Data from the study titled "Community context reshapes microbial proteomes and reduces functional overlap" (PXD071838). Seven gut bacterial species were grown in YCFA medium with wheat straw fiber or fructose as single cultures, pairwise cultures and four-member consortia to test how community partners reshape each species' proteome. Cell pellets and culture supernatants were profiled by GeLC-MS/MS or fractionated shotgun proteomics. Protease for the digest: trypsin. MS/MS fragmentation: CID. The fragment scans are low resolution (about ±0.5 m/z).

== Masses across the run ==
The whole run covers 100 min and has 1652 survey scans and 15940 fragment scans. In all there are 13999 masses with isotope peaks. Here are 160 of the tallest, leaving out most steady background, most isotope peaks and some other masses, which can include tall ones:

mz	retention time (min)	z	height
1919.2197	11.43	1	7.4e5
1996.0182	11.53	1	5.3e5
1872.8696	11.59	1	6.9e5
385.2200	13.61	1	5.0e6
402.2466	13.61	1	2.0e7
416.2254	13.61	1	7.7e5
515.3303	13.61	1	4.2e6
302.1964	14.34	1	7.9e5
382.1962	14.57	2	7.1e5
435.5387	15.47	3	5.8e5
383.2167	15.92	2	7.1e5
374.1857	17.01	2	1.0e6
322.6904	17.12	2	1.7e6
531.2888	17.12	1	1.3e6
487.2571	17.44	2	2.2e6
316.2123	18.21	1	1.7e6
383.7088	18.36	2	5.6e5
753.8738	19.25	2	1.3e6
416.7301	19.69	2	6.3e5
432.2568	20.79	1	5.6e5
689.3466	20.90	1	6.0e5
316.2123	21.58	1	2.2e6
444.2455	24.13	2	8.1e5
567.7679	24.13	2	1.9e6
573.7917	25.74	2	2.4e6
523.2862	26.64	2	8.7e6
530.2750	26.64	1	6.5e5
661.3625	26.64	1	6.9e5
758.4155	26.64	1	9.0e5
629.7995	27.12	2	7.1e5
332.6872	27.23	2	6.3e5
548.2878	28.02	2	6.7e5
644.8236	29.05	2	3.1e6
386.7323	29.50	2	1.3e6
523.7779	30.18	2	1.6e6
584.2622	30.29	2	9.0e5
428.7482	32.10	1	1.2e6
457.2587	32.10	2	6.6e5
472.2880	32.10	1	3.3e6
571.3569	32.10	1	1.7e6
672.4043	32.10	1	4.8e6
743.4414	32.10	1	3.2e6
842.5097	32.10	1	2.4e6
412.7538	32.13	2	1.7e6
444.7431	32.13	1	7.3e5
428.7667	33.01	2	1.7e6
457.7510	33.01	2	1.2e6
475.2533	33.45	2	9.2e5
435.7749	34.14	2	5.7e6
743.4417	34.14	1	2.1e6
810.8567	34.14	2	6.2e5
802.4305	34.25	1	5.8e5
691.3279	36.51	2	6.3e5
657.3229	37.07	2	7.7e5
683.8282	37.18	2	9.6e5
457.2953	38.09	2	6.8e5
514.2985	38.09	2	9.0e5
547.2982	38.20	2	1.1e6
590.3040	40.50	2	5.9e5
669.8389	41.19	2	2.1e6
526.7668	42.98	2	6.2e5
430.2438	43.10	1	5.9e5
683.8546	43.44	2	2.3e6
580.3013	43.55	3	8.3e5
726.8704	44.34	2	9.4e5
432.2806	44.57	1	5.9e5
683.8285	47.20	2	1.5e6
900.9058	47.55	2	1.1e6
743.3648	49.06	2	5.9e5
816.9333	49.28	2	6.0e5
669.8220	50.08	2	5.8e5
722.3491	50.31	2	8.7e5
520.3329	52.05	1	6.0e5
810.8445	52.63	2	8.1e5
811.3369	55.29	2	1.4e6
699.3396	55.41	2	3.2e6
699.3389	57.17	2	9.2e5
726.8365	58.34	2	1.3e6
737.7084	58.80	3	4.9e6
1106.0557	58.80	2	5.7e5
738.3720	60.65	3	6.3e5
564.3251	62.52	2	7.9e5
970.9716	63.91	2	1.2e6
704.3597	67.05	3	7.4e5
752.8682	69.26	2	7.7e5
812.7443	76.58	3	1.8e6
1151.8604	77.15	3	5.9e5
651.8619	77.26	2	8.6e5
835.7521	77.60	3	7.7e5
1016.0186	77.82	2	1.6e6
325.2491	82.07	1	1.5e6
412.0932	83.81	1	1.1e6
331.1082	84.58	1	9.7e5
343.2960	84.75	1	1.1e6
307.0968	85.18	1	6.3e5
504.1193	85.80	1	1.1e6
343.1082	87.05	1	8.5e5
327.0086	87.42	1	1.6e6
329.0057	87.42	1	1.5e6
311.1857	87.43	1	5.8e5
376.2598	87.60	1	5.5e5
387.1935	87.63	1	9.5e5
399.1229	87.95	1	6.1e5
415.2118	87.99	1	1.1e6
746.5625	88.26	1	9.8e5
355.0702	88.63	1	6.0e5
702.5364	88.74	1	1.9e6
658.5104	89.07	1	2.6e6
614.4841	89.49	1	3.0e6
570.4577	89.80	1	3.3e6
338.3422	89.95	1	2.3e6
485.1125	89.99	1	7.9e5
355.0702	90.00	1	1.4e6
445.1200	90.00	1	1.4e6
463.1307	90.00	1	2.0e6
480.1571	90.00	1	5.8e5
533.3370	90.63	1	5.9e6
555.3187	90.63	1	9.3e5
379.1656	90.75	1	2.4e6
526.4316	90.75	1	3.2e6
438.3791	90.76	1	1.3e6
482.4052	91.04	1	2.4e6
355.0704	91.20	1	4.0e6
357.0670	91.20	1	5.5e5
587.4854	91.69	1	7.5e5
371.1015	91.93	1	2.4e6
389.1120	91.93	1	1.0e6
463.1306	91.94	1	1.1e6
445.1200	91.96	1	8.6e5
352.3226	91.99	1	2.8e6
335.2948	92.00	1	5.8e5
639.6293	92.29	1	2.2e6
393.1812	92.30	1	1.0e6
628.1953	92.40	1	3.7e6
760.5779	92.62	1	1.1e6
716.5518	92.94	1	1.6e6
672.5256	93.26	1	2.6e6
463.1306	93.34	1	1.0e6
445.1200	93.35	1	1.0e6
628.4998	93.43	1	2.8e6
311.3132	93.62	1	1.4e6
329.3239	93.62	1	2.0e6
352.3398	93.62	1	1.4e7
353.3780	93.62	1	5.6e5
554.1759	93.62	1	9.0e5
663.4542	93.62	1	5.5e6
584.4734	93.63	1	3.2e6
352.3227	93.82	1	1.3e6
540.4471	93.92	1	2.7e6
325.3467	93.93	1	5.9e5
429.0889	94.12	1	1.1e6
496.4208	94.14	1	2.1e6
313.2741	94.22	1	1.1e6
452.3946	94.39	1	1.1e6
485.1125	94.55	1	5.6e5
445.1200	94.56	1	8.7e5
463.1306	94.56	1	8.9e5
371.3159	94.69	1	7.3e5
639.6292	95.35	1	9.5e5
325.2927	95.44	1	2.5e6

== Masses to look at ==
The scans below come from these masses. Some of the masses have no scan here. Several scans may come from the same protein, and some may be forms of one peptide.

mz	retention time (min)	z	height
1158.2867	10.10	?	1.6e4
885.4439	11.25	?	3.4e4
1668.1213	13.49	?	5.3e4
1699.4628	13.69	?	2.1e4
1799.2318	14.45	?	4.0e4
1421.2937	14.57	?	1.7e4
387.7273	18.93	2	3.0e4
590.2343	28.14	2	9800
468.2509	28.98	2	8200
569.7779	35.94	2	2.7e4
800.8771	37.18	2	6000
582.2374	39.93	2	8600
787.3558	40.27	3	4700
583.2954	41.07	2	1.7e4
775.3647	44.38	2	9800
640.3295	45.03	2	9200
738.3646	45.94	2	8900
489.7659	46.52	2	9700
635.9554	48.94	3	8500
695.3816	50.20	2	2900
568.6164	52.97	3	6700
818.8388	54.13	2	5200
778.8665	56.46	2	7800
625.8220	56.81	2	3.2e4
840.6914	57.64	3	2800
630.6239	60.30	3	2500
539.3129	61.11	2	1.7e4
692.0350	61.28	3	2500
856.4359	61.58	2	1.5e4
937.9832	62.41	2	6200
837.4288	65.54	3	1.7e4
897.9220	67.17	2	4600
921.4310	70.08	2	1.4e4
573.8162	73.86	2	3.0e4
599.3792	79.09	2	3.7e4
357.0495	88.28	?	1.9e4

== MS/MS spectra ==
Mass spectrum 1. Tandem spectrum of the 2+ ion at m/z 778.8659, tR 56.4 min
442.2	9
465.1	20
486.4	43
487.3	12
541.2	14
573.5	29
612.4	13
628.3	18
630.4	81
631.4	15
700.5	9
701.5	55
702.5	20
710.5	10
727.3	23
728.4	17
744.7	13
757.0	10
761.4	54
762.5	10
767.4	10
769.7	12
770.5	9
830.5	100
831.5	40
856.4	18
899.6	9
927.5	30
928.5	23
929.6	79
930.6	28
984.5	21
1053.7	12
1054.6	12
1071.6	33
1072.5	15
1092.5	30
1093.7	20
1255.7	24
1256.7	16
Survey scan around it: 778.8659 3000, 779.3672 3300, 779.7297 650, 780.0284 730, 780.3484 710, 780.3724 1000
Proposed peptides:
- WDYYVEAGSPELK (confidence 99%)
Protein: Multiple sugar transport system substrate-binding protein (SAMN02745229_00845, A0A1M5V347, Butyrivibrio fibrisolvens)
Peak identities:
  486.4 y4+
  573.5 y5+
  630.4 y6+
  701.5 y7+
  830.5 y8+
  929.6 y9+
  1092.5 y10+
  1255.7 y11+
  628.3 b4+
  727.3 b5+
  856.4 b6+
  927.5 b7+
  984.5 b8+
  1071.6 b9+
  612.4 y6-H2O+
  769.7 p-H2O++
  487.3 y4+ 13C
  631.4 y6+ 13C
  702.5 y7+ 13C
  831.5 y8+ 13C
  930.6 y9+ 13C
  1072.5 b9+ 13C
  1093.7 y10+ 13C
  1256.7 y11+ 13C

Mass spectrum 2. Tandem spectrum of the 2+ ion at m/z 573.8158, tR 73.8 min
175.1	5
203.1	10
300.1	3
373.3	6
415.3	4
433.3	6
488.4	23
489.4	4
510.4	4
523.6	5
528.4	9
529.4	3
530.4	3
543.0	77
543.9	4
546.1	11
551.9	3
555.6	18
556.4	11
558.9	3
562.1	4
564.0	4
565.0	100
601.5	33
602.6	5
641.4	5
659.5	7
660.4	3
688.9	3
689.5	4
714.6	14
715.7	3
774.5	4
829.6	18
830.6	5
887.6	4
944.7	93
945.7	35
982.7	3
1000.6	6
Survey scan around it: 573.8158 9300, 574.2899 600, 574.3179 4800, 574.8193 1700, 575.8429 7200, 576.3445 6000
Proposed peptides:
- TTDDLIDLLK (confidence 99%)
Protein: Multiple sugar transport system substrate-binding protein (SAMN02745229_00845, A0A1M5V347, Butyrivibrio fibrisolvens)
Peak identities:
  373.3 y3+
  488.4 y4+
  601.5 y5+
  714.6 y6+
  829.6 y7+
  944.7 y8+
  523.6 y9++
  203.1 b2+
  433.3 b4+
  659.5 b6+
  774.5 b7+
  887.6 b8+
  1000.6 b9+
  300.1 b3-H2O+
  528.4 b5-H2O+
  641.4 b6-H2O+
  982.7 b9-H2O+
  175.1 a2+
  565.0 p-H2O++
  489.4 y4+ 13C
  529.4 b5-H2O+ 13C
  602.6 y5+ 13C
  660.4 b6+ 13C
  715.7 y6+ 13C
  830.6 y7+ 13C
  945.7 y8+ 13C

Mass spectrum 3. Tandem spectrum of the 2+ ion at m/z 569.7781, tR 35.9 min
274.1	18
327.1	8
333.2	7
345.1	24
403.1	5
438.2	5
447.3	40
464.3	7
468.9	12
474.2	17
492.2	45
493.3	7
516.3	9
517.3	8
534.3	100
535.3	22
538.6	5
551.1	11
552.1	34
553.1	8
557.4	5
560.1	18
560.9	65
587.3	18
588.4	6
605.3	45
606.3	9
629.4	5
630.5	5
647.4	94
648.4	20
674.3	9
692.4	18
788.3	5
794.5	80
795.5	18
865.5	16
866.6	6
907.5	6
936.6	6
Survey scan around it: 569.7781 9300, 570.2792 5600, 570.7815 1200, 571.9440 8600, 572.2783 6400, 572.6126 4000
Proposed peptides:
- SDAAFLSNTGR (confidence 99%)
Protein: Type VII secretion protein EssC, C-terminal domain-containing protein (SAMN02745229_00377, A0A1M5SRS4, Butyrivibrio fibrisolvens)
Peak identities:
  333.2 y3+
  447.3 y4+
  534.3 y5+
  647.4 y6+
  794.5 y7+
  865.5 y8+
  936.6 y9+
  468.9 y9++
  274.1 b3+
  345.1 b4+
  492.2 b5+
  605.3 b6+
  692.4 b7+
  907.5 b9+
  516.3 y5-H2O+
  629.4 y6-H2O+
  327.1 b4-H2O+
  474.2 b5-H2O+
  587.3 b6-H2O+
  674.3 b7-H2O+
  788.3 b8-H2O+
  560.9 p-H2O++
  493.3 b5+ 13C
  535.3 y5+ 13C
  588.4 b6-H2O+ 13C
  606.3 b6+ 13C
  648.4 y6+ 13C
  795.5 y7+ 13C
  866.6 y8+ 13C

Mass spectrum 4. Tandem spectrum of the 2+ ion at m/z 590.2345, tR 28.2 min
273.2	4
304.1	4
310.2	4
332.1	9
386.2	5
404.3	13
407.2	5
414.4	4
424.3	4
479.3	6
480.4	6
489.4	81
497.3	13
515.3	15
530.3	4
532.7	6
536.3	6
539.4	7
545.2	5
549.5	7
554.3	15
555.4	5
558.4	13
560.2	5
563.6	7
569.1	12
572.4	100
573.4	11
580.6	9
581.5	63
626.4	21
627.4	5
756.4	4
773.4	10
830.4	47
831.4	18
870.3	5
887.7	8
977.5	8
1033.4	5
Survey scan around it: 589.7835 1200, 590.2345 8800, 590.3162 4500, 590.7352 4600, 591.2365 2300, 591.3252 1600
Proposed peptides:
- DSFGM(ox)SDNYK (confidence 99%)
Protein: Type VII secretion protein EssC, C-terminal domain-containing protein (SAMN02745229_00377, A0A1M5SRS4, Butyrivibrio fibrisolvens)
Peak identities:
  310.2 y2+
  424.3 y3+
  539.4 y4+
  626.4 y5+
  773.4 y6+
  830.4 y7+
  977.5 y8+
  489.4 y8++
  407.2 b4+
  554.3 b5+
  870.3 b8+
  1033.4 b9+
  332.1 b3-H2O+
  536.3 b5-H2O+
  581.5 p-H2O++
  555.4 b5+ 13C
  627.4 y5+ 13C
  831.4 y7+ 13C

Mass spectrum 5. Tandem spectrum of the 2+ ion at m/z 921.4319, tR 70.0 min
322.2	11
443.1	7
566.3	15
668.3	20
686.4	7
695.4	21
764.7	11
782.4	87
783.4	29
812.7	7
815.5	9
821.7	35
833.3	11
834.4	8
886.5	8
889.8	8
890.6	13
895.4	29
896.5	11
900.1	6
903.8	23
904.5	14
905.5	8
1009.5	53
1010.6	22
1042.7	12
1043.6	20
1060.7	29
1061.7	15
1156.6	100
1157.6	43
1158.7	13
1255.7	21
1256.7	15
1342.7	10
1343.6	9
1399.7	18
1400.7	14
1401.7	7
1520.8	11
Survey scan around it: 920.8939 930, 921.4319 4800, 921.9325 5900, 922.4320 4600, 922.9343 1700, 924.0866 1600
Proposed peptides:
- AELEGSVFNLSEEDFR (confidence 99%)
Protein: Triosephosphate isomerase (tpiA, A0A1H5RRB0, Xylanibacter ruminicola)
Peak identities:
  322.2 y2+
  566.3 y4+
  695.4 y5+
  782.4 y6+
  895.4 y7+
  1009.5 y8+
  1156.6 y9+
  1255.7 y10+
  1342.7 y11+
  1399.7 y12+
  821.7 y14++
  443.1 b4+
  686.4 b7+
  833.3 b8+
  1060.7 b10+
  1520.8 b14+
  812.7 y14-H2O++
  668.3 b7-H2O+
  815.5 b8-H2O+
  1043.6 b10-NH3+
  783.4 y6+ 13C
  896.5 y7+ 13C
  1010.6 y8+ 13C
  1061.7 b10+ 13C
  1157.6 y9+ 13C
  1256.7 y10+ 13C
  1343.6 y11+ 13C
  1400.7 y12+ 13C

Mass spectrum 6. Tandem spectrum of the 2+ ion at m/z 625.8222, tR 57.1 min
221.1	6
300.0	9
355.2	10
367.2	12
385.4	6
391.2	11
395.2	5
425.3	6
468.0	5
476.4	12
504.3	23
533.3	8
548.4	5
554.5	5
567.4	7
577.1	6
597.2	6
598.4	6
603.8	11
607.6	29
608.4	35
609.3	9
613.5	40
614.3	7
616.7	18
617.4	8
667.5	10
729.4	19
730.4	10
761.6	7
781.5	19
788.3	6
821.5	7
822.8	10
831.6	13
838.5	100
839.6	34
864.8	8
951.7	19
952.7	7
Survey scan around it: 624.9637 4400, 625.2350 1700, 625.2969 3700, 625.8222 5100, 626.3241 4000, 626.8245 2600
Proposed peptides:
- EGLIGNYLESR (confidence 99%)
Protein: Type VII secretion protein EssC, C-terminal domain-containing protein (SAMN02745229_00377, A0A1M5SRS4, Butyrivibrio fibrisolvens)
Peak identities:
  391.2 y3+
  504.3 y4+
  667.5 y5+
  781.5 y6+
  838.5 y7+
  951.7 y8+
  476.4 y8++
  300.0 b3+
  821.5 y7-NH3+
  395.2 b4-H2O+
  567.4 b6-NH3+
  729.4 b7-H2O+
  385.4 a4+
  616.7 p-H2O++
  839.6 y7+ 13C
  952.7 y8+ 13C

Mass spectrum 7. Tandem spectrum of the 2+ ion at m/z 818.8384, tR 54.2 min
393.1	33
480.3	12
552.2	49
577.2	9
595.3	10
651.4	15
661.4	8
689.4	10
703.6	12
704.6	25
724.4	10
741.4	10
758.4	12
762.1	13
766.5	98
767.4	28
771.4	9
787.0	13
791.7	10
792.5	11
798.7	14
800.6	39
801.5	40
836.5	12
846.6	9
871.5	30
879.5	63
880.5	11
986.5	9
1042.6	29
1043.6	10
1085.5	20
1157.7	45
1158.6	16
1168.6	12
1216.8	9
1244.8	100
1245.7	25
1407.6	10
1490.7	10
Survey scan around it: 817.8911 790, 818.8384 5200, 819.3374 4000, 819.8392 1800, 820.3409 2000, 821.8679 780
Proposed peptides:
- NDYSDYLDVM(ox)EEK (confidence 99%)
Protein: Type VII secretion protein EssC, C-terminal domain-containing protein (SAMN02745229_00377, A0A1M5SRS4, Butyrivibrio fibrisolvens)
Peak identities:
  552.2 y4+
  651.4 y5+
  766.5 y6+
  879.5 y7+
  1042.6 y8+
  1157.7 y9+
  1244.8 y10+
  1407.6 y11+
  704.6 y11++
  762.1 y12++
  393.1 b3+
  480.3 b4+
  595.3 b5+
  758.4 b6+
  871.5 b7+
  986.5 b8+
  1085.5 b9+
  1490.7 b12+
  577.2 b5-H2O+
  741.4 b6-NH3+
  767.4 y6+ 13C
  880.5 y7+ 13C
  1043.6 y8+ 13C
  1158.6 y9+ 13C
  1245.7 y10+ 13C

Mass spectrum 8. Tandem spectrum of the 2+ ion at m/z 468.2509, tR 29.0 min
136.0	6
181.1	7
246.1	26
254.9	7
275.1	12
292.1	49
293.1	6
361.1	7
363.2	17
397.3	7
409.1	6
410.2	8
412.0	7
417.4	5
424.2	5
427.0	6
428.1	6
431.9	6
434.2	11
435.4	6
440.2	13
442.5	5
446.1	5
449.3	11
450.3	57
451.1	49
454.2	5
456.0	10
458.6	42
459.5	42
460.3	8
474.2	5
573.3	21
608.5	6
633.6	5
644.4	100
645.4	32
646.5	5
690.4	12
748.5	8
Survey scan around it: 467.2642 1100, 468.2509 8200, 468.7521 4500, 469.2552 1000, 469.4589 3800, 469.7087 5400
Proposed peptides:
- YQAVIDAR (confidence 99%)
Protein: Multiple sugar transport system substrate-binding protein (SAMN02745229_00845, A0A1M5V347, Butyrivibrio fibrisolvens)
Peak identities:
  246.1 y2+
  361.1 y3+
  474.2 y4+
  573.3 y5+
  644.4 y6+
  292.1 b2+
  363.2 b3+
  690.4 b6+
  275.1 b2-NH3+
  434.2 a4+
  645.4 y6+ 13C

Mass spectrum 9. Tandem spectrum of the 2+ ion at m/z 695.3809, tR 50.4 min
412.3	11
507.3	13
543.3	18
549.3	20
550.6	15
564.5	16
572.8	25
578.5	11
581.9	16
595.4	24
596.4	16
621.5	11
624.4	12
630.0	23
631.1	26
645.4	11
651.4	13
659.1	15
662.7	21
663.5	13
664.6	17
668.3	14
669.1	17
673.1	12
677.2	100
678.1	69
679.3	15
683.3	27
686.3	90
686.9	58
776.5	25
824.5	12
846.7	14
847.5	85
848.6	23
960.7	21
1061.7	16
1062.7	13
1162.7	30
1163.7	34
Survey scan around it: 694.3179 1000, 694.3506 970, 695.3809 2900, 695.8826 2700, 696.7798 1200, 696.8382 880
Proposed peptides:
- INTTLANLDSISK (confidence 99%)
Protein: Putative multiple sugar transport system ATP-binding protein (SAMN02745229_00830, A0A1M5V1Z8, Butyrivibrio fibrisolvens)
Peak identities:
  549.3 y5+
  776.5 y7+
  847.5 y8+
  960.7 y9+
  1061.7 y10+
  1162.7 y11+
  581.9 y11++
  543.3 b5+
  645.4 y6-NH3+
  412.3 b4-H2O+
  824.5 b8-NH3+
  686.3 p-H2O++
  848.6 y8+ 13C
  1062.7 y10+ 13C

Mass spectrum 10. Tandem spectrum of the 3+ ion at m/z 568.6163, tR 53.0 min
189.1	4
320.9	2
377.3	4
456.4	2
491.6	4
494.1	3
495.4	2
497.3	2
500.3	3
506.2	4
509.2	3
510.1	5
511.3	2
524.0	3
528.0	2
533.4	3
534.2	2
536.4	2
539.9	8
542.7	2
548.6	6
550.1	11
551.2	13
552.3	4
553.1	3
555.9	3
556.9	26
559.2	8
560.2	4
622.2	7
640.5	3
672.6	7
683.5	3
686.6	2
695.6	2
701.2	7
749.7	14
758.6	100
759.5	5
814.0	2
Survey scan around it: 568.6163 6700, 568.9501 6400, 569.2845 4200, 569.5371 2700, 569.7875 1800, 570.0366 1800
Proposed peptides:
- STN(deam)GTFINDIAIHGSR (confidence 80%)
- STNGTFIN(deam)DIAIHGSR (confidence 5%)
Protein: Type VII secretion protein EssC, C-terminal domain-containing protein (SAMN02745229_00377, A0A1M5SRS4, Butyrivibrio fibrisolvens)
Peak identities (first sequence):
  456.4 y4+
  640.5 y6+
  672.6 y12++
  758.6 y14++
  189.1 b2+
  551.2 y5-H2O+
  749.7 y14-H2O++
  559.2 b11-H2O++
  539.9 y15+++ or y10-NH3++

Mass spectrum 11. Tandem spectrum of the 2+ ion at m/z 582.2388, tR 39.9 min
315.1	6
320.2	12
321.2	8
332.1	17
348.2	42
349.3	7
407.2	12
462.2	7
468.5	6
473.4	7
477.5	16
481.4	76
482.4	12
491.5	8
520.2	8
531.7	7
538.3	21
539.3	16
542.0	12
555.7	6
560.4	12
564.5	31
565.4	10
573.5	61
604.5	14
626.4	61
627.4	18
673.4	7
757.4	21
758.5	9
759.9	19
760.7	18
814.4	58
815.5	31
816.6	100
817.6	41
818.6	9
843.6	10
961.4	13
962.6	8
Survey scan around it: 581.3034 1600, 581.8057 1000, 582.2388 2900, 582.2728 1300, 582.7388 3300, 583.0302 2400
Relative to scan 4, the neutral mass is about 15.99 Da lighter. Recurring here: scan 4's b4+, y4+ and y5+. Shifted by that mass, divided by the ion's charge: that scan's b5+ to 538.3, y6+ to 757.4, y7+ to 814.4, y8+ to 961.4, y8++ to 481.4.
Proposed peptides:
- DSFGMSDNYK (confidence 99%)
Protein: Type VII secretion protein EssC, C-terminal domain-containing protein (SAMN02745229_00377, A0A1M5SRS4, Butyrivibrio fibrisolvens)
Peak identities:
  539.3 y4+
  626.4 y5+
  757.4 y6+
  814.4 y7+
  961.4 y8+
  481.4 y8++
  407.2 b4+
  538.3 b5+
  332.1 b3-H2O+
  520.2 b5-H2O+
  573.5 p-H2O++
  627.4 y5+ 13C
  758.5 y6+ 13C
  815.5 y7+ 13C
  962.6 y8+ 13C

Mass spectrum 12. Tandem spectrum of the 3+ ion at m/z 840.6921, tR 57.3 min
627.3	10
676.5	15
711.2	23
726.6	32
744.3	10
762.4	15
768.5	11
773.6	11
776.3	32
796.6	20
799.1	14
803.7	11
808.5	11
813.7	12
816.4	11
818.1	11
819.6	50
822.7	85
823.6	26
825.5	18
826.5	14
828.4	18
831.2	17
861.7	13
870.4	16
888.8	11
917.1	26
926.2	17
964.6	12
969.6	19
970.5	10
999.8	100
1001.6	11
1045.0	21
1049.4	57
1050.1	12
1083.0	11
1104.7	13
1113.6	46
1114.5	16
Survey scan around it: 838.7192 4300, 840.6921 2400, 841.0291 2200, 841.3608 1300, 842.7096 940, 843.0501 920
Proposed peptides:
- M(ox)FEVFEDDAHTGGVVYDSDSQR (confidence 99%)
Protein: Type VII secretion protein EssC, C-terminal domain-containing protein (SAMN02745229_00377, A0A1M5SRS4, Butyrivibrio fibrisolvens)
Peak identities:
  870.4 y7+
  969.6 y8+
  711.2 y13++
  861.7 y16++
  926.2 y17++
  999.8 y18++
  1049.4 y19++
  1113.6 y20++
  726.6 b13++
  776.3 b14++
  970.5 y8+ 13C

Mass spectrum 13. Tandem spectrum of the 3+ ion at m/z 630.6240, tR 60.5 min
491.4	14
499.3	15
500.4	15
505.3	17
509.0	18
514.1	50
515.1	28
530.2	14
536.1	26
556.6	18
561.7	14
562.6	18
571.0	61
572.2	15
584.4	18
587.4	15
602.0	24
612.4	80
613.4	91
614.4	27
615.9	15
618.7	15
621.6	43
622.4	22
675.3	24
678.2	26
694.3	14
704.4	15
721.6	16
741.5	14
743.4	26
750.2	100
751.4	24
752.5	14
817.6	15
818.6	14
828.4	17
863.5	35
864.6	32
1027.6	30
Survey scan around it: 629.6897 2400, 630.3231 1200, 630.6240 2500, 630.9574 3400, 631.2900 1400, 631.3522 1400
Proposed peptides:
- IRNDYSDYLDVMEEK (confidence 99%)
Protein: Type VII secretion protein EssC, C-terminal domain-containing protein (SAMN02745229_00377, A0A1M5SRS4, Butyrivibrio fibrisolvens)
Peak identities:
  536.1 y4+
  750.2 y6+
  863.5 y7+
  499.3 b4+
  1027.6 b8+
  571.0 b9++
  678.2 b11++
  743.4 b12++
  514.1 y8++ or b8++
  751.4 y6+ 13C

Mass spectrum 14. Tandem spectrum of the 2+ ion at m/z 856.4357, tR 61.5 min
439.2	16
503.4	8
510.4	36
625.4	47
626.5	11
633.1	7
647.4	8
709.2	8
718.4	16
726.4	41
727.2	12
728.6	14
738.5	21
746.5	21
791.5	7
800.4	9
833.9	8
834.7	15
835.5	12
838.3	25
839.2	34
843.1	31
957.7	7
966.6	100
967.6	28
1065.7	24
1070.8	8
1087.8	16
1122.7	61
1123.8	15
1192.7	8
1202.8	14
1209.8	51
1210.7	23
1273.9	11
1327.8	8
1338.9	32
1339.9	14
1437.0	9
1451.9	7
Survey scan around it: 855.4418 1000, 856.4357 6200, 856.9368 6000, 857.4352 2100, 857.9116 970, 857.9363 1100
Proposed peptides:
- LFIESGVNNIDAYTR (confidence 99%)
Protein: Type VII secretion protein EssC, C-terminal domain-containing protein (SAMN02745229_00377, A0A1M5SRS4, Butyrivibrio fibrisolvens)
Peak identities:
  439.2 y3+
  510.4 y4+
  625.4 y5+
  738.5 y6+
  966.6 y8+
  1065.7 y9+
  1122.7 y10+
  1209.8 y11+
  1338.9 y12+
  1451.9 y13+
  726.4 y13++
  503.4 b4+
  647.4 b6+
  746.5 b7+
  1087.8 b10+
  1202.8 b11+
  1273.9 b12+
  1192.7 y11-NH3+
  728.6 b7-H2O+
  957.7 b9-NH3+
  1070.8 b10-NH3+
  626.5 y5+ 13C
  967.6 y8+ 13C
  1123.8 y10+ 13C
  1210.7 y11+ 13C
  1339.9 y12+ 13C

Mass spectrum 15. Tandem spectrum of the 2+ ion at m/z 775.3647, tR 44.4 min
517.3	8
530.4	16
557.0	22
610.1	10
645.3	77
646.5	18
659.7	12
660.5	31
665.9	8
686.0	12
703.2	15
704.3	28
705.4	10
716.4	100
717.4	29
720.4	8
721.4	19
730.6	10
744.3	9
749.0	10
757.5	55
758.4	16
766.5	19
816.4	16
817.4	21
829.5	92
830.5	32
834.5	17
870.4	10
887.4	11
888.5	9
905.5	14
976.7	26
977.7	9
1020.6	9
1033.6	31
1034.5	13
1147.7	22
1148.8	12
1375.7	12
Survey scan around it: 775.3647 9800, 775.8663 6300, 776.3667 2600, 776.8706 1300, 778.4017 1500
Proposed peptides:
- SDEANGFLADQQVR (confidence 99%)
Protein: Type VII secretion protein EssC, C-terminal domain-containing protein (SAMN02745229_00377, A0A1M5SRS4, Butyrivibrio fibrisolvens)
Peak identities:
  530.4 y4+
  645.3 y5+
  716.4 y6+
  829.5 y7+
  976.7 y8+
  1033.6 y9+
  1147.7 y10+
  610.1 y11++
  721.4 b7+
  834.5 b8+
  905.5 b9+
  1020.6 b10+
  1375.7 b13+
  704.3 b7-NH3+
  816.4 b8-H2O+
  817.4 b8-NH3+
  887.4 b9-H2O+
  517.3 b5+ or y9++
  766.5 p-H2O++
  646.5 y5+ 13C
  705.4 b7-NH3+ 13C
  717.4 y6+ 13C
  830.5 y7+ 13C
  977.7 y8+ 13C
  1034.5 y9+ 13C
  1148.8 y10+ 13C

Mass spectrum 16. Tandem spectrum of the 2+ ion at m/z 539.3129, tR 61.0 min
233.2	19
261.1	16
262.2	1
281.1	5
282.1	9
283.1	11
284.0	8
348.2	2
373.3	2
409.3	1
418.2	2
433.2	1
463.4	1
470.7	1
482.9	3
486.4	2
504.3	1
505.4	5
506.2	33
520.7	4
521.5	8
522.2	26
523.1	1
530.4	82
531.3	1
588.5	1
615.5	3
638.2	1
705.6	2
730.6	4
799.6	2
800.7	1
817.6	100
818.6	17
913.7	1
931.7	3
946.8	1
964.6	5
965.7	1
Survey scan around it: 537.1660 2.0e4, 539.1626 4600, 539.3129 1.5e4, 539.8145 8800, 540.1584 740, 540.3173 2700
Proposed peptides:
- LFSDEIILK (confidence 99%)
Protein: Type VII secretion protein EssC, C-terminal domain-containing protein (SAMN02745229_00377, A0A1M5SRS4, Butyrivibrio fibrisolvens)
Peak identities:
  615.5 y5+
  730.6 y6+
  817.6 y7+
  964.6 y8+
  482.9 y8++
  261.1 b2+
  705.6 b6+
  931.7 b8+
  799.6 y7-H2O+
  233.2 a2+
  530.4 p-H2O++
  800.7 y7-H2O+ 13C
  965.7 y8+ 13C

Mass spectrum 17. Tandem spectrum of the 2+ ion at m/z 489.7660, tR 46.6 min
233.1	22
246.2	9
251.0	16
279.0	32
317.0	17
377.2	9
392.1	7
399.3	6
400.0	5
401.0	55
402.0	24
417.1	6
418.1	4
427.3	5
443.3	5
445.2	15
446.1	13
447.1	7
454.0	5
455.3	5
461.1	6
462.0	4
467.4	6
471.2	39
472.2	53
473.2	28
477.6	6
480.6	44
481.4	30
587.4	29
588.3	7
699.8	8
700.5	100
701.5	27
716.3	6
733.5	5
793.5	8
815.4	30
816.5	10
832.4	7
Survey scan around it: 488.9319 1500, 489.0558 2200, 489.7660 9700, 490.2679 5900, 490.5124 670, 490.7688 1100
Proposed peptides:
- YDLNNIVK (confidence 99%)
Protein: Type VII secretion protein EssC, C-terminal domain-containing protein (SAMN02745229_00377, A0A1M5SRS4, Butyrivibrio fibrisolvens)
Peak identities:
  246.2 y2+
  587.4 y5+
  700.5 y6+
  815.4 y7+
  279.0 b2+
  392.1 b3+
  832.4 b7+
  455.3 y4-H2O+
  716.3 b6-NH3+
  251.0 a2+
  480.6 p-H2O++
  588.3 y5+ 13C
  701.5 y6+ 13C
  816.5 y7+ 13C

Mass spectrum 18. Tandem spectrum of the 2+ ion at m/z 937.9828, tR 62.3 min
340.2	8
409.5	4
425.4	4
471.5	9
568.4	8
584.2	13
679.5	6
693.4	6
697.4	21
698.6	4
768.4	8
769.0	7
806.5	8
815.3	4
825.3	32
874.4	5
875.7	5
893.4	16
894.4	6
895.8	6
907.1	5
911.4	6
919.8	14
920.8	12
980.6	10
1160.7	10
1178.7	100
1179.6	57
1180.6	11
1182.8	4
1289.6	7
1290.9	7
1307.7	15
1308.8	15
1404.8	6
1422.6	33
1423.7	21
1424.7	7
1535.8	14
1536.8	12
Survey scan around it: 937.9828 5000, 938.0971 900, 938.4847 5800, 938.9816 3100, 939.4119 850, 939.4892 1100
Proposed peptides:
- LLILDEPTSSLNETDSK (confidence 99%)
Protein: Putative multiple sugar transport system ATP-binding protein (SAMN02745229_00830, A0A1M5V1Z8, Butyrivibrio fibrisolvens)
Peak identities:
  693.4 y6+
  806.5 y7+
  893.4 y8+
  980.6 y9+
  1178.7 y11+
  1307.7 y12+
  1422.6 y13+
  1535.8 y14+
  768.4 y14++
  825.3 y15++
  340.2 b3+
  568.4 b5+
  697.4 b6+
  895.8 b8+
  1182.8 b11+
  1160.7 y11-H2O+
  1289.6 y12-H2O+
  1404.8 y13-H2O+
  679.5 b6-H2O+
  425.4 a4+
  698.6 b6+ 13C
  894.4 y8+ 13C
  1179.6 y11+ 13C
  1308.8 y12+ 13C
  1423.7 y13+ 13C
  1536.8 y14+ 13C

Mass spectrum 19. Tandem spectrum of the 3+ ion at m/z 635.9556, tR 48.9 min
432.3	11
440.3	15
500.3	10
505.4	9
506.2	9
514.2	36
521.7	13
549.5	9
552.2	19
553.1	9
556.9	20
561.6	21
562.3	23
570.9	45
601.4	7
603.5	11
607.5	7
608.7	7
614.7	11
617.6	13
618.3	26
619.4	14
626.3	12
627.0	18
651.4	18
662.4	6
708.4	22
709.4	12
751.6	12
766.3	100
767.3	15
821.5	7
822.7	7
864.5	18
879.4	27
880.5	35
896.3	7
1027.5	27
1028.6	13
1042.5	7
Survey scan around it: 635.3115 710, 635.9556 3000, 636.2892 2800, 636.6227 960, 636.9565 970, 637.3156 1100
Compared with scan 13, the neutral mass is about 15.99 Da heavier. Recurring here: scan 13's b8+ and b9++. Shifted by that mass, divided by the ion's charge: scan 13's b12++ to 751.6, y4+ to 552.2, y6+ to 766.3, y7+ to 879.4.
Proposed peptides:
- IRNDYSDYLDVM(ox)EEK (confidence 99%)
Protein: Type VII secretion protein EssC, C-terminal domain-containing protein (SAMN02745229_00377, A0A1M5SRS4, Butyrivibrio fibrisolvens)
Peak identities:
  552.2 y4+
  651.4 y5+
  766.3 y6+
  879.4 y7+
  440.3 y7++
  1042.5 y8+
  521.7 y8++
  662.4 b5+
  864.5 b7+
  1027.5 b8+
  514.2 b8++
  570.9 b9++
  751.6 b12++
  880.5 b14++
  505.4 b8-H2O++
  553.1 y4+ 13C
  767.3 y6+ 13C
  1028.6 b8+ 13C

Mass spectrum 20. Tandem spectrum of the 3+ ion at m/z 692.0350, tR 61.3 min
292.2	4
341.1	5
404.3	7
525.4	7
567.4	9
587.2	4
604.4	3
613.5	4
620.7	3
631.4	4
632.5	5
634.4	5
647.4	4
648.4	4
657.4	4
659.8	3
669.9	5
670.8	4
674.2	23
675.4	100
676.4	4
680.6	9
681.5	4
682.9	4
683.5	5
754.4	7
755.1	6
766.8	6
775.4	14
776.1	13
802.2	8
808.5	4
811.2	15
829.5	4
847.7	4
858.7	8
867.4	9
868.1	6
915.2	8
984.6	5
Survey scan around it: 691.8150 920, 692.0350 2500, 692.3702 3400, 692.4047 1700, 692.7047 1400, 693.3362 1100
Proposed peptides:
- LNIIAPQVSGDASQLYQTR (confidence 90%)
Protein: Multiple sugar transport system substrate-binding protein (SAMN02745229_00845, A0A1M5V347, Butyrivibrio fibrisolvens)
Peak identities:
  404.3 y3+
  567.4 y4+
  680.6 y5+
  808.5 y6+
  613.5 y11++
  775.4 y14++
  811.2 y15++
  867.4 y16++
  525.4 b5+
  754.4 b15++
  802.2 y15-H2O++ or y15-NH3++
  681.5 y5+ 13C

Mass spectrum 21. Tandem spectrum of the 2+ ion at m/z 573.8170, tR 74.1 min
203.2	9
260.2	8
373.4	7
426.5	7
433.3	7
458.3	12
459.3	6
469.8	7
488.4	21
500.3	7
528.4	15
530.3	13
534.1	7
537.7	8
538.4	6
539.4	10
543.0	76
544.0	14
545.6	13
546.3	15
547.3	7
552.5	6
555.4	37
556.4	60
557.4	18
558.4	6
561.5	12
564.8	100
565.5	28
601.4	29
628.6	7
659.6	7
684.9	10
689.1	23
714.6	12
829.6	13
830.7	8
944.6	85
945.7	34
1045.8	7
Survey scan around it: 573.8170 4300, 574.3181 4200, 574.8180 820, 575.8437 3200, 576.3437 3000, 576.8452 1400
Same precursor as scan 2 and at about the same time. The peaks in common include scan 2's b2+, b4+, y3+, y4+, y5+, y6+, y7+ and y8+.
Proposed peptides:
- TTDDLIDLLK (confidence 99%)
Protein: Multiple sugar transport system substrate-binding protein (SAMN02745229_00845, A0A1M5V347, Butyrivibrio fibrisolvens)
Peak identities:
  260.2 y2+
  373.4 y3+
  488.4 y4+
  601.4 y5+
  714.6 y6+
  829.6 y7+
  944.6 y8+
  1045.8 y9+
  203.2 b2+
  433.3 b4+
  546.3 b5+
  528.4 b5-H2O+
  564.8 p-H2O++
  547.3 b5+ 13C
  830.7 y7+ 13C
  945.7 y8+ 13C

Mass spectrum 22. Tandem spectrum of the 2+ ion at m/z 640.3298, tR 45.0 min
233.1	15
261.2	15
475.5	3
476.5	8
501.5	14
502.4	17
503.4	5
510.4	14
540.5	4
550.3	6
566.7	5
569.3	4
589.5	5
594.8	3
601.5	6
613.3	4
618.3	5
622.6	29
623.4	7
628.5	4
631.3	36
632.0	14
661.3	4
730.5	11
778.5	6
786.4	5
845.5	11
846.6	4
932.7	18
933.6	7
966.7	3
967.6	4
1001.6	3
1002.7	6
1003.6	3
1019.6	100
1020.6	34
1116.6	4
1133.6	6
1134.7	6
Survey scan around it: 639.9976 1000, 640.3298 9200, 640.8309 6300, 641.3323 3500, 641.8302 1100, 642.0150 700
Proposed peptides:
- FLSSDEVNQLK (confidence 99%)
Protein: Type VII secretion protein EssC, C-terminal domain-containing protein (SAMN02745229_00377, A0A1M5SRS4, Butyrivibrio fibrisolvens)
Peak identities:
  502.4 y4+
  601.5 y5+
  730.5 y6+
  845.5 y7+
  932.7 y8+
  1019.6 y9+
  510.4 y9++
  261.2 b2+
  550.3 b5+
  778.5 b7+
  1133.6 b10+
  1001.6 y9-H2O+
  501.5 y9-H2O++
  661.3 b6-H2O+
  1116.6 b10-NH3+
  631.3 p-H2O++
  503.4 y4+ 13C
  846.6 y7+ 13C
  933.6 y8+ 13C

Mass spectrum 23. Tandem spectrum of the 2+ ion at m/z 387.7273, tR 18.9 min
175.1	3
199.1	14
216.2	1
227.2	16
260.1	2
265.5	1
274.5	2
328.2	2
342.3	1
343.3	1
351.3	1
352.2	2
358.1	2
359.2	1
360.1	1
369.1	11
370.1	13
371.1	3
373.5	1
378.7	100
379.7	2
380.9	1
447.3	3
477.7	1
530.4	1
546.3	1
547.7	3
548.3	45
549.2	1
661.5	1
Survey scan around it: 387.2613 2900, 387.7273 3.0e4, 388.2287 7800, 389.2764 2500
Proposed peptides:
- LLTNTGR (confidence 70%)
Protein: Type VII secretion protein EssC, C-terminal domain-containing protein (SAMN02745229_00377, A0A1M5SRS4, Butyrivibrio fibrisolvens), if the peptide is right
Peak identities:
  175.1 y1+
  447.3 y4+
  548.3 y5+
  227.2 b2+
  328.2 b3+
  199.1 a2+
  378.7 p-H2O++
  549.2 y5+ 13C

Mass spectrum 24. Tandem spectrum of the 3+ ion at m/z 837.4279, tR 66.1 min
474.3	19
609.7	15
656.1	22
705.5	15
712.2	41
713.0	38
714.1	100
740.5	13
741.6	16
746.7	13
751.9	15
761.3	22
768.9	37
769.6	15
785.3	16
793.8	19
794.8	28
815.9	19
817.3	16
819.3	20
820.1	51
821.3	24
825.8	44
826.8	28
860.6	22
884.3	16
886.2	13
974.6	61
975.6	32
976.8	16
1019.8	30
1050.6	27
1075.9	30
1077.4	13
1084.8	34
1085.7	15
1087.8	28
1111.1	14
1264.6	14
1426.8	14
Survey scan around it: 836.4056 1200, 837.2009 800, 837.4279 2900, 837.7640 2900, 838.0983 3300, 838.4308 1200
Proposed peptides:
- LRDEILSQEPELINDGDVLADR (confidence 90%)
Protein: Type VII secretion protein EssC, C-terminal domain-containing protein (SAMN02745229_00377, A0A1M5SRS4, Butyrivibrio fibrisolvens)
Peak identities:
  474.3 y4+
  860.6 y8+
  974.6 y9+
  1087.8 y10+
  1426.8 y13+
  714.1 y13++
  886.2 y16++
  740.5 b6+
  1084.8 b9+
  656.1 b11++
  712.2 b12++
  768.9 b13++
  825.8 b14++
  1075.9 b19++
  1111.1 b20++
  817.3 b14-H2O++
  975.6 y9+ 13C
  1085.7 b9+ 13C

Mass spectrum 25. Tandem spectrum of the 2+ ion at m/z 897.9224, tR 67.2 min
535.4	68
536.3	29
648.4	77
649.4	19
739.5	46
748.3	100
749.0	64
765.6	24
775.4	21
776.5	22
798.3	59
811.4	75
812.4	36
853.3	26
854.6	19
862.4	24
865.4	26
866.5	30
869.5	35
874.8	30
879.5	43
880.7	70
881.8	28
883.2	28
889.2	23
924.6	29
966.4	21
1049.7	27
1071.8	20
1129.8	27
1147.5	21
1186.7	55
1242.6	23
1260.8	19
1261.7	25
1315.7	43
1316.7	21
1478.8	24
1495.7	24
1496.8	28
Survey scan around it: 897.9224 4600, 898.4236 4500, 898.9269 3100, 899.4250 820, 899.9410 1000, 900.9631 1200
Proposed peptides:
- SGTAYEDM(ox)LYLNFVR (confidence 99%)
Protein: Type VII secretion protein EssC, C-terminal domain-containing protein (SAMN02745229_00377, A0A1M5SRS4, Butyrivibrio fibrisolvens)
Peak identities:
  535.4 y4+
  648.4 y5+
  811.4 y6+
  924.6 y7+
  1186.7 y9+
  1315.7 y10+
  1478.8 y11+
  775.4 y12++
  854.6 y14++
  1147.5 b10+
  853.3 b8-H2O+
  966.4 b9-H2O+
  1242.6 b11-H2O+
  889.2 p-H2O++
  536.3 y4+ 13C
  649.4 y5+ 13C
  812.4 y6+ 13C
  1316.7 y10+ 13C

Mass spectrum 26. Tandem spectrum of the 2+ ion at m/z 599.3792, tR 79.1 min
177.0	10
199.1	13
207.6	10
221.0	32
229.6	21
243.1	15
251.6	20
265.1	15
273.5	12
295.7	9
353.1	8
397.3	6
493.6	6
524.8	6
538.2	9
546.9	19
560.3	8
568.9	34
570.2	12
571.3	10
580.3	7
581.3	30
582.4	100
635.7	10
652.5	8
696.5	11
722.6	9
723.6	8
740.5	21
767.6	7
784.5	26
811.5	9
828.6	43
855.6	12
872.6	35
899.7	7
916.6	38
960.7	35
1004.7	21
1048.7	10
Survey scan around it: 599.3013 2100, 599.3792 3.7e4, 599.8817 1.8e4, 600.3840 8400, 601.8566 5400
Proposed peptides: none found

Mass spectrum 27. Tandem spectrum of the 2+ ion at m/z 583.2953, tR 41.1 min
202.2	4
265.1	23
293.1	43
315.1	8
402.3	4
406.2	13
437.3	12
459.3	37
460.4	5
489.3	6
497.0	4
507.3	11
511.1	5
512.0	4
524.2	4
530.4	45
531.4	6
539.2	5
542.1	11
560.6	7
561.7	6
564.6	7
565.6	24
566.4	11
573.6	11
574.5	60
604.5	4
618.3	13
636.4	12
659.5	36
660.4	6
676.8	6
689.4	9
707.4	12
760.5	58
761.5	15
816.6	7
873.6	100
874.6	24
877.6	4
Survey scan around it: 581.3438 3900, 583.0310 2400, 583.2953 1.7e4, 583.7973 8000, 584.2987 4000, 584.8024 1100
Proposed peptides:
- YELTEAGLNR (confidence 99%)
Protein: Multiple sugar transport system substrate-binding protein (SAMN02745229_00845, A0A1M5V347, Butyrivibrio fibrisolvens)
Peak identities:
  402.3 y3+
  459.3 y4+
  530.4 y5+
  659.5 y6+
  760.5 y7+
  873.6 y8+
  437.3 y8++
  293.1 b2+
  406.2 b3+
  507.3 b4+
  636.4 b5+
  707.4 b6+
  877.6 b8+
  489.3 b4-H2O+
  618.3 b5-H2O+
  689.4 b6-H2O+
  265.1 a2+
  574.5 p-H2O++
  460.4 y4+ 13C
  531.4 y5+ 13C
  660.4 y6+ 13C
  761.5 y7+ 13C
  874.6 y8+ 13C

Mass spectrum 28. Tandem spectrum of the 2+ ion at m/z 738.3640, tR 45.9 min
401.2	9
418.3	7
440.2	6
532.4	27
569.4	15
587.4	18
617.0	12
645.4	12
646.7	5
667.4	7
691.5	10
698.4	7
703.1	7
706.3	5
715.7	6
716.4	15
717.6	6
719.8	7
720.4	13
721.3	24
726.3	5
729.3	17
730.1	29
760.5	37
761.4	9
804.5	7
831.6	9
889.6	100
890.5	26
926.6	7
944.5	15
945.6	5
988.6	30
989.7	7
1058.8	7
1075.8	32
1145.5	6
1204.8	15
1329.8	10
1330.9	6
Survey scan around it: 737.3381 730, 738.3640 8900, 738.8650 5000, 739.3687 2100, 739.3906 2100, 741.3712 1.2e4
Proposed peptides:
- AAEESVEDINSALK (confidence 99%)
Protein: Cell division protein FtsZ (ftsZ, A0A1M5TTR4, Butyrivibrio fibrisolvens)
Peak identities:
  418.3 y4+
  532.4 y5+
  645.4 y6+
  760.5 y7+
  889.6 y8+
  988.6 y9+
  1075.8 y10+
  1204.8 y11+
  667.4 y12++
  703.1 y13++
  401.2 b4+
  587.4 b6+
  716.4 b7+
  831.6 b8+
  944.5 b9+
  1145.5 b11+
  1329.8 b13+
  569.4 b6-H2O+
  698.4 b7-H2O+
  926.6 b9-H2O+
  729.3 p-H2O++
  717.6 b7+ 13C
  761.4 y7+ 13C
  890.5 y8+ 13C
  945.6 b9+ 13C
  989.7 y9+ 13C
  1330.9 b13+ 13C

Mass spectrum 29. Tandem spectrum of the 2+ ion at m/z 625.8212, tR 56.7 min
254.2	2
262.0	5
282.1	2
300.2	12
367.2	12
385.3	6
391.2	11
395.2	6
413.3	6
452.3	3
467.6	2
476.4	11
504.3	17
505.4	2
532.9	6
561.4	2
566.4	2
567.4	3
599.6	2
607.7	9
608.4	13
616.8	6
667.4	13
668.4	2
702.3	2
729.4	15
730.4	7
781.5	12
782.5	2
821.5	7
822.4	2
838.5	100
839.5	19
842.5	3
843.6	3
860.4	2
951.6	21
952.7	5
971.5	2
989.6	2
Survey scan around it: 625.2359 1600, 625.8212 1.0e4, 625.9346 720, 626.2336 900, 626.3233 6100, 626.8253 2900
Same precursor as scan 6 and at about the same time. The peaks in common include that scan's b3+, y3+, y4+, y5+, y6+, y7+, y8+ and y8++.
Proposed peptides:
- EGLIGNYLESR (confidence 99%)
Protein: Type VII secretion protein EssC, C-terminal domain-containing protein (SAMN02745229_00377, A0A1M5SRS4, Butyrivibrio fibrisolvens)
Peak identities:
  391.2 y3+
  504.3 y4+
  667.4 y5+
  781.5 y6+
  838.5 y7+
  951.6 y8+
  476.4 y8++
  532.9 y9++
  300.2 b3+
  413.3 b4+
  989.6 b9+
  821.5 y7-NH3+
  395.2 b4-H2O+
  452.3 b5-H2O+
  567.4 b6-NH3+
  729.4 b7-H2O+
  842.5 b8-H2O+
  971.5 b9-H2O+
  385.3 a4+
  616.8 p-H2O++
  505.4 y4+ 13C
  668.4 y5+ 13C
  782.5 y6+ 13C
  822.4 y7-NH3+ 13C
  839.5 y7+ 13C
  952.7 y8+ 13C

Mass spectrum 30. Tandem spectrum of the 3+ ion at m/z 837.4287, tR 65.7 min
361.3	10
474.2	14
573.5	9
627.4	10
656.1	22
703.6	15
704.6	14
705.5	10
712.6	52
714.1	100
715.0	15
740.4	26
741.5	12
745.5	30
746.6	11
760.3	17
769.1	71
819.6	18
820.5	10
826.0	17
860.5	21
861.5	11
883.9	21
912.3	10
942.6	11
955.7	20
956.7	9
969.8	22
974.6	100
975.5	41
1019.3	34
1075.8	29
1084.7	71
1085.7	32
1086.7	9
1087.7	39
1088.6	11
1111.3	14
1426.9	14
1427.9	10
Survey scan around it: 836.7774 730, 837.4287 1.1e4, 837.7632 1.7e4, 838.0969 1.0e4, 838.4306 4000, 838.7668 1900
Same precursor as scan 24 and at about the same time. The peaks in common include that scan's b19++, b20++, y4+, y8+, y9+, y10+, y13+ and y13++.
Proposed peptides:
- LRDEILSQEPELINDGDVLADR (confidence 99%)
Protein: Type VII secretion protein EssC, C-terminal domain-containing protein (SAMN02745229_00377, A0A1M5SRS4, Butyrivibrio fibrisolvens)
Peak identities:
  361.3 y3+
  474.2 y4+
  573.5 y5+
  745.5 y7+
  860.5 y8+
  974.6 y9+
  1087.7 y10+
  1426.9 y13+
  714.1 y13++
  942.6 y17++
  627.4 b5+
  740.4 b6+
  955.7 b8+
  1084.7 b9+
  656.1 b11++
  712.6 b12++
  769.1 b13++
  826.0 b14++
  883.9 b15++
  912.3 b16++
  969.8 b17++
  1019.3 b18++
  1075.8 b19++
  1111.3 b20++
  703.6 b12-H2O++
  760.3 b13-H2O++
  741.5 b6+ 13C
  746.6 y7+ 13C
  861.5 y8+ 13C
  956.7 b8+ 13C
  975.5 y9+ 13C
  1085.7 b9+ 13C
  1088.6 y10+ 13C
  1427.9 y13+ 13C

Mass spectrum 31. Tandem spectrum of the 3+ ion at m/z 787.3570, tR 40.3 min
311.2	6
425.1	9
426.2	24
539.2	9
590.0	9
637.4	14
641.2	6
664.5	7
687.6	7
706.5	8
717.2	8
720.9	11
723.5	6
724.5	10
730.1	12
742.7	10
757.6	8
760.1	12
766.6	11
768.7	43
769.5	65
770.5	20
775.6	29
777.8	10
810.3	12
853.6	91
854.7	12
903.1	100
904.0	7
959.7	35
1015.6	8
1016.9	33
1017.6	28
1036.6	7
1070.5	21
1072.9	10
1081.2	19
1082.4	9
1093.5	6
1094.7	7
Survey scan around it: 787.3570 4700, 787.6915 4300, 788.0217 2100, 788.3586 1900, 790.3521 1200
Proposed peptides:
- QAQDLVSYQYAGSDEDEKEGK (confidence 99%)
Protein: Methyltransferase domain-containing protein (SAMN02745229_02741, A0A1M5ZVN8, Butyrivibrio fibrisolvens)
Peak identities:
  1036.6 y9+
  1093.5 y10+
  664.5 y12++
  810.3 y14++
  853.6 y15++
  903.1 y16++
  959.7 y17++
  1016.9 y18++
  1081.2 y19++
  706.5 b13++
  311.2 b3-NH3+
  425.1 b4-H2O+
  426.2 b4-NH3+
  539.2 b5-NH3+
  637.4 b6-H2O+
  1015.6 b9-H2O+
  590.0 b10-H2O++ or y5+

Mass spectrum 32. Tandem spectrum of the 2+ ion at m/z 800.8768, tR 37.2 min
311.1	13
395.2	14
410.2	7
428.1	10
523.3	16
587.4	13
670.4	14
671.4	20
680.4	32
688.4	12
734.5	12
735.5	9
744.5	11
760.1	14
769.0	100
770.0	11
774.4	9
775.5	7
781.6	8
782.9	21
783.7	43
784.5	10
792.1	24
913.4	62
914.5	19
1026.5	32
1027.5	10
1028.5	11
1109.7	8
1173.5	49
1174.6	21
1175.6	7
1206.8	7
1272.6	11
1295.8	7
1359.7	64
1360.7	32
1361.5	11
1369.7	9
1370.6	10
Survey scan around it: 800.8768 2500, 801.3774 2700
Proposed peptides:
- IQSVM(ox)IDQM(ox)QYGR (confidence 99%)
Protein: ABC-type sugar transport system, permease component (SAMN02745229_03864, A0A1M6F7Q1, Butyrivibrio fibrisolvens)
Peak identities:
  395.2 y3+
  523.3 y4+
  913.4 y7+
  1026.5 y8+
  1173.5 y9+
  587.4 y9++
  1272.6 y10+
  1359.7 y11+
  680.4 y11++
  744.5 y12++
  428.1 b4+
  688.4 b6+
  1369.7 b11+
  311.1 b3-H2O+
  410.2 b4-H2O+
  671.4 b6-NH3+
  670.4 y5+ or b6-H2O+
  792.1 p-H2O++
  1027.5 y8+ 13C
  1174.6 y9+ 13C
  1360.7 y11+ 13C

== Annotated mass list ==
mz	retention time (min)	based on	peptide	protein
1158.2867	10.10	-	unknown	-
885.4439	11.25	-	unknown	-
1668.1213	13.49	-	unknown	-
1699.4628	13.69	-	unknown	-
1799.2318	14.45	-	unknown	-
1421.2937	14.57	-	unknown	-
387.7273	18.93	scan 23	LLTNTGR (uncertain)	Type VII secretion protein EssC, C-terminal domain-containing protein (A0A1M5SRS4), if the peptide is right
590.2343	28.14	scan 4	DSFGM(ox)SDNYK	Type VII secretion protein EssC, C-terminal domain-containing protein (A0A1M5SRS4)
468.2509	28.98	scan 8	YQAVIDAR	Multiple sugar transport system substrate-binding protein (A0A1M5V347)
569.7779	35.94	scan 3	SDAAFLSNTGR	Type VII secretion protein EssC, C-terminal domain-containing protein (A0A1M5SRS4)
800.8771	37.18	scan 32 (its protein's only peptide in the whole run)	IQSVM(ox)IDQM(ox)QYGR	ABC-type sugar transport system, permease component (A0A1M6F7Q1) (rests on one peptide)
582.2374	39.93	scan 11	DSFGMSDNYK	Type VII secretion protein EssC, C-terminal domain-containing protein (A0A1M5SRS4)
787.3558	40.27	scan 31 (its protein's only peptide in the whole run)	QAQDLVSYQYAGSDEDEKEGK	Methyltransferase domain-containing protein (A0A1M5ZVN8) (rests on one peptide)
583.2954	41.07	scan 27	YELTEAGLNR	Multiple sugar transport system substrate-binding protein (A0A1M5V347)
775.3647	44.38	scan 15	SDEANGFLADQQVR	Type VII secretion protein EssC, C-terminal domain-containing protein (A0A1M5SRS4)
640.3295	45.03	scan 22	FLSSDEVNQLK	Type VII secretion protein EssC, C-terminal domain-containing protein (A0A1M5SRS4)
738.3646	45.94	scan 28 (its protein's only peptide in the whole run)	AAEESVEDINSALK	ftsZ (rests on one peptide)
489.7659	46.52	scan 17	YDLNNIVK	Type VII secretion protein EssC, C-terminal domain-containing protein (A0A1M5SRS4)
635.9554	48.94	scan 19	IRNDYSDYLDVM(ox)EEK	Type VII secretion protein EssC, C-terminal domain-containing protein (A0A1M5SRS4)
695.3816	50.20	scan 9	INTTLANLDSISK	Putative multiple sugar transport system ATP-binding protein (A0A1M5V1Z8)
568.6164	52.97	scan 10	STN(deam)GTFINDIAIHGSR (uncertain)	Type VII secretion protein EssC, C-terminal domain-containing protein (A0A1M5SRS4)
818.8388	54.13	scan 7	NDYSDYLDVM(ox)EEK	Type VII secretion protein EssC, C-terminal domain-containing protein (A0A1M5SRS4)
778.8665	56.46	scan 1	WDYYVEAGSPELK	Multiple sugar transport system substrate-binding protein (A0A1M5V347)
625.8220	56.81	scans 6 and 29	EGLIGNYLESR	Type VII secretion protein EssC, C-terminal domain-containing protein (A0A1M5SRS4)
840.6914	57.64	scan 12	M(ox)FEVFEDDAHTGGVVYDSDSQR	Type VII secretion protein EssC, C-terminal domain-containing protein (A0A1M5SRS4)
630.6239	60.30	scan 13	IRNDYSDYLDVMEEK	Type VII secretion protein EssC, C-terminal domain-containing protein (A0A1M5SRS4)
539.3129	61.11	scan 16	LFSDEIILK	Type VII secretion protein EssC, C-terminal domain-containing protein (A0A1M5SRS4)
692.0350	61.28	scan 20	LNIIAPQVSGDASQLYQTR	Multiple sugar transport system substrate-binding protein (A0A1M5V347)
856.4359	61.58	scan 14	LFIESGVNNIDAYTR	Type VII secretion protein EssC, C-terminal domain-containing protein (A0A1M5SRS4)
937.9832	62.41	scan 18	LLILDEPTSSLNETDSK	Putative multiple sugar transport system ATP-binding protein (A0A1M5V1Z8)
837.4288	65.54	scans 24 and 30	LRDEILSQEPELINDGDVLADR	Type VII secretion protein EssC, C-terminal domain-containing protein (A0A1M5SRS4)
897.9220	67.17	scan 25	SGTAYEDM(ox)LYLNFVR	Type VII secretion protein EssC, C-terminal domain-containing protein (A0A1M5SRS4)
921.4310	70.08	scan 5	AELEGSVFNLSEEDFR	tpiA
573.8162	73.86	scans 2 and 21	TTDDLIDLLK	Multiple sugar transport system substrate-binding protein (A0A1M5V347)
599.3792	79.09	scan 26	unknown	-
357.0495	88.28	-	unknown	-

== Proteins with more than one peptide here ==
- Scans 1, 2, 8, 20, 21 and 27: 5 peptides of Multiple sugar transport system substrate-binding protein (SAMN02745229_00845, A0A1M5V347, Butyrivibrio fibrisolvens). These scans cover residues 81-99, 188-210, 407-416 and 567-574 of its 579 residues.
- Scans 3, 4, 6, 7, 10, 11, 12, 13, 14, 15, 16, 17, 19, 22, 24, 25, 29 and 30: 14 peptides of Type VII secretion protein EssC, C-terminal domain-containing protein (SAMN02745229_00377, A0A1M5SRS4, Butyrivibrio fibrisolvens). These scans cover residues 54-64, 111-118, 163-178, 221-244, 257-265, 292-306, 748-762, 851-861, 904-914, 935-971 and 1119-1140 of its 1581 residues. Scan 23 may belong here too.
- Scans 9 and 18: 2 peptides of Putative multiple sugar transport system ATP-binding protein (SAMN02745229_00830, A0A1M5V1Z8, Butyrivibrio fibrisolvens). These scans cover residues 162-178 and 364-376 of its 514 residues.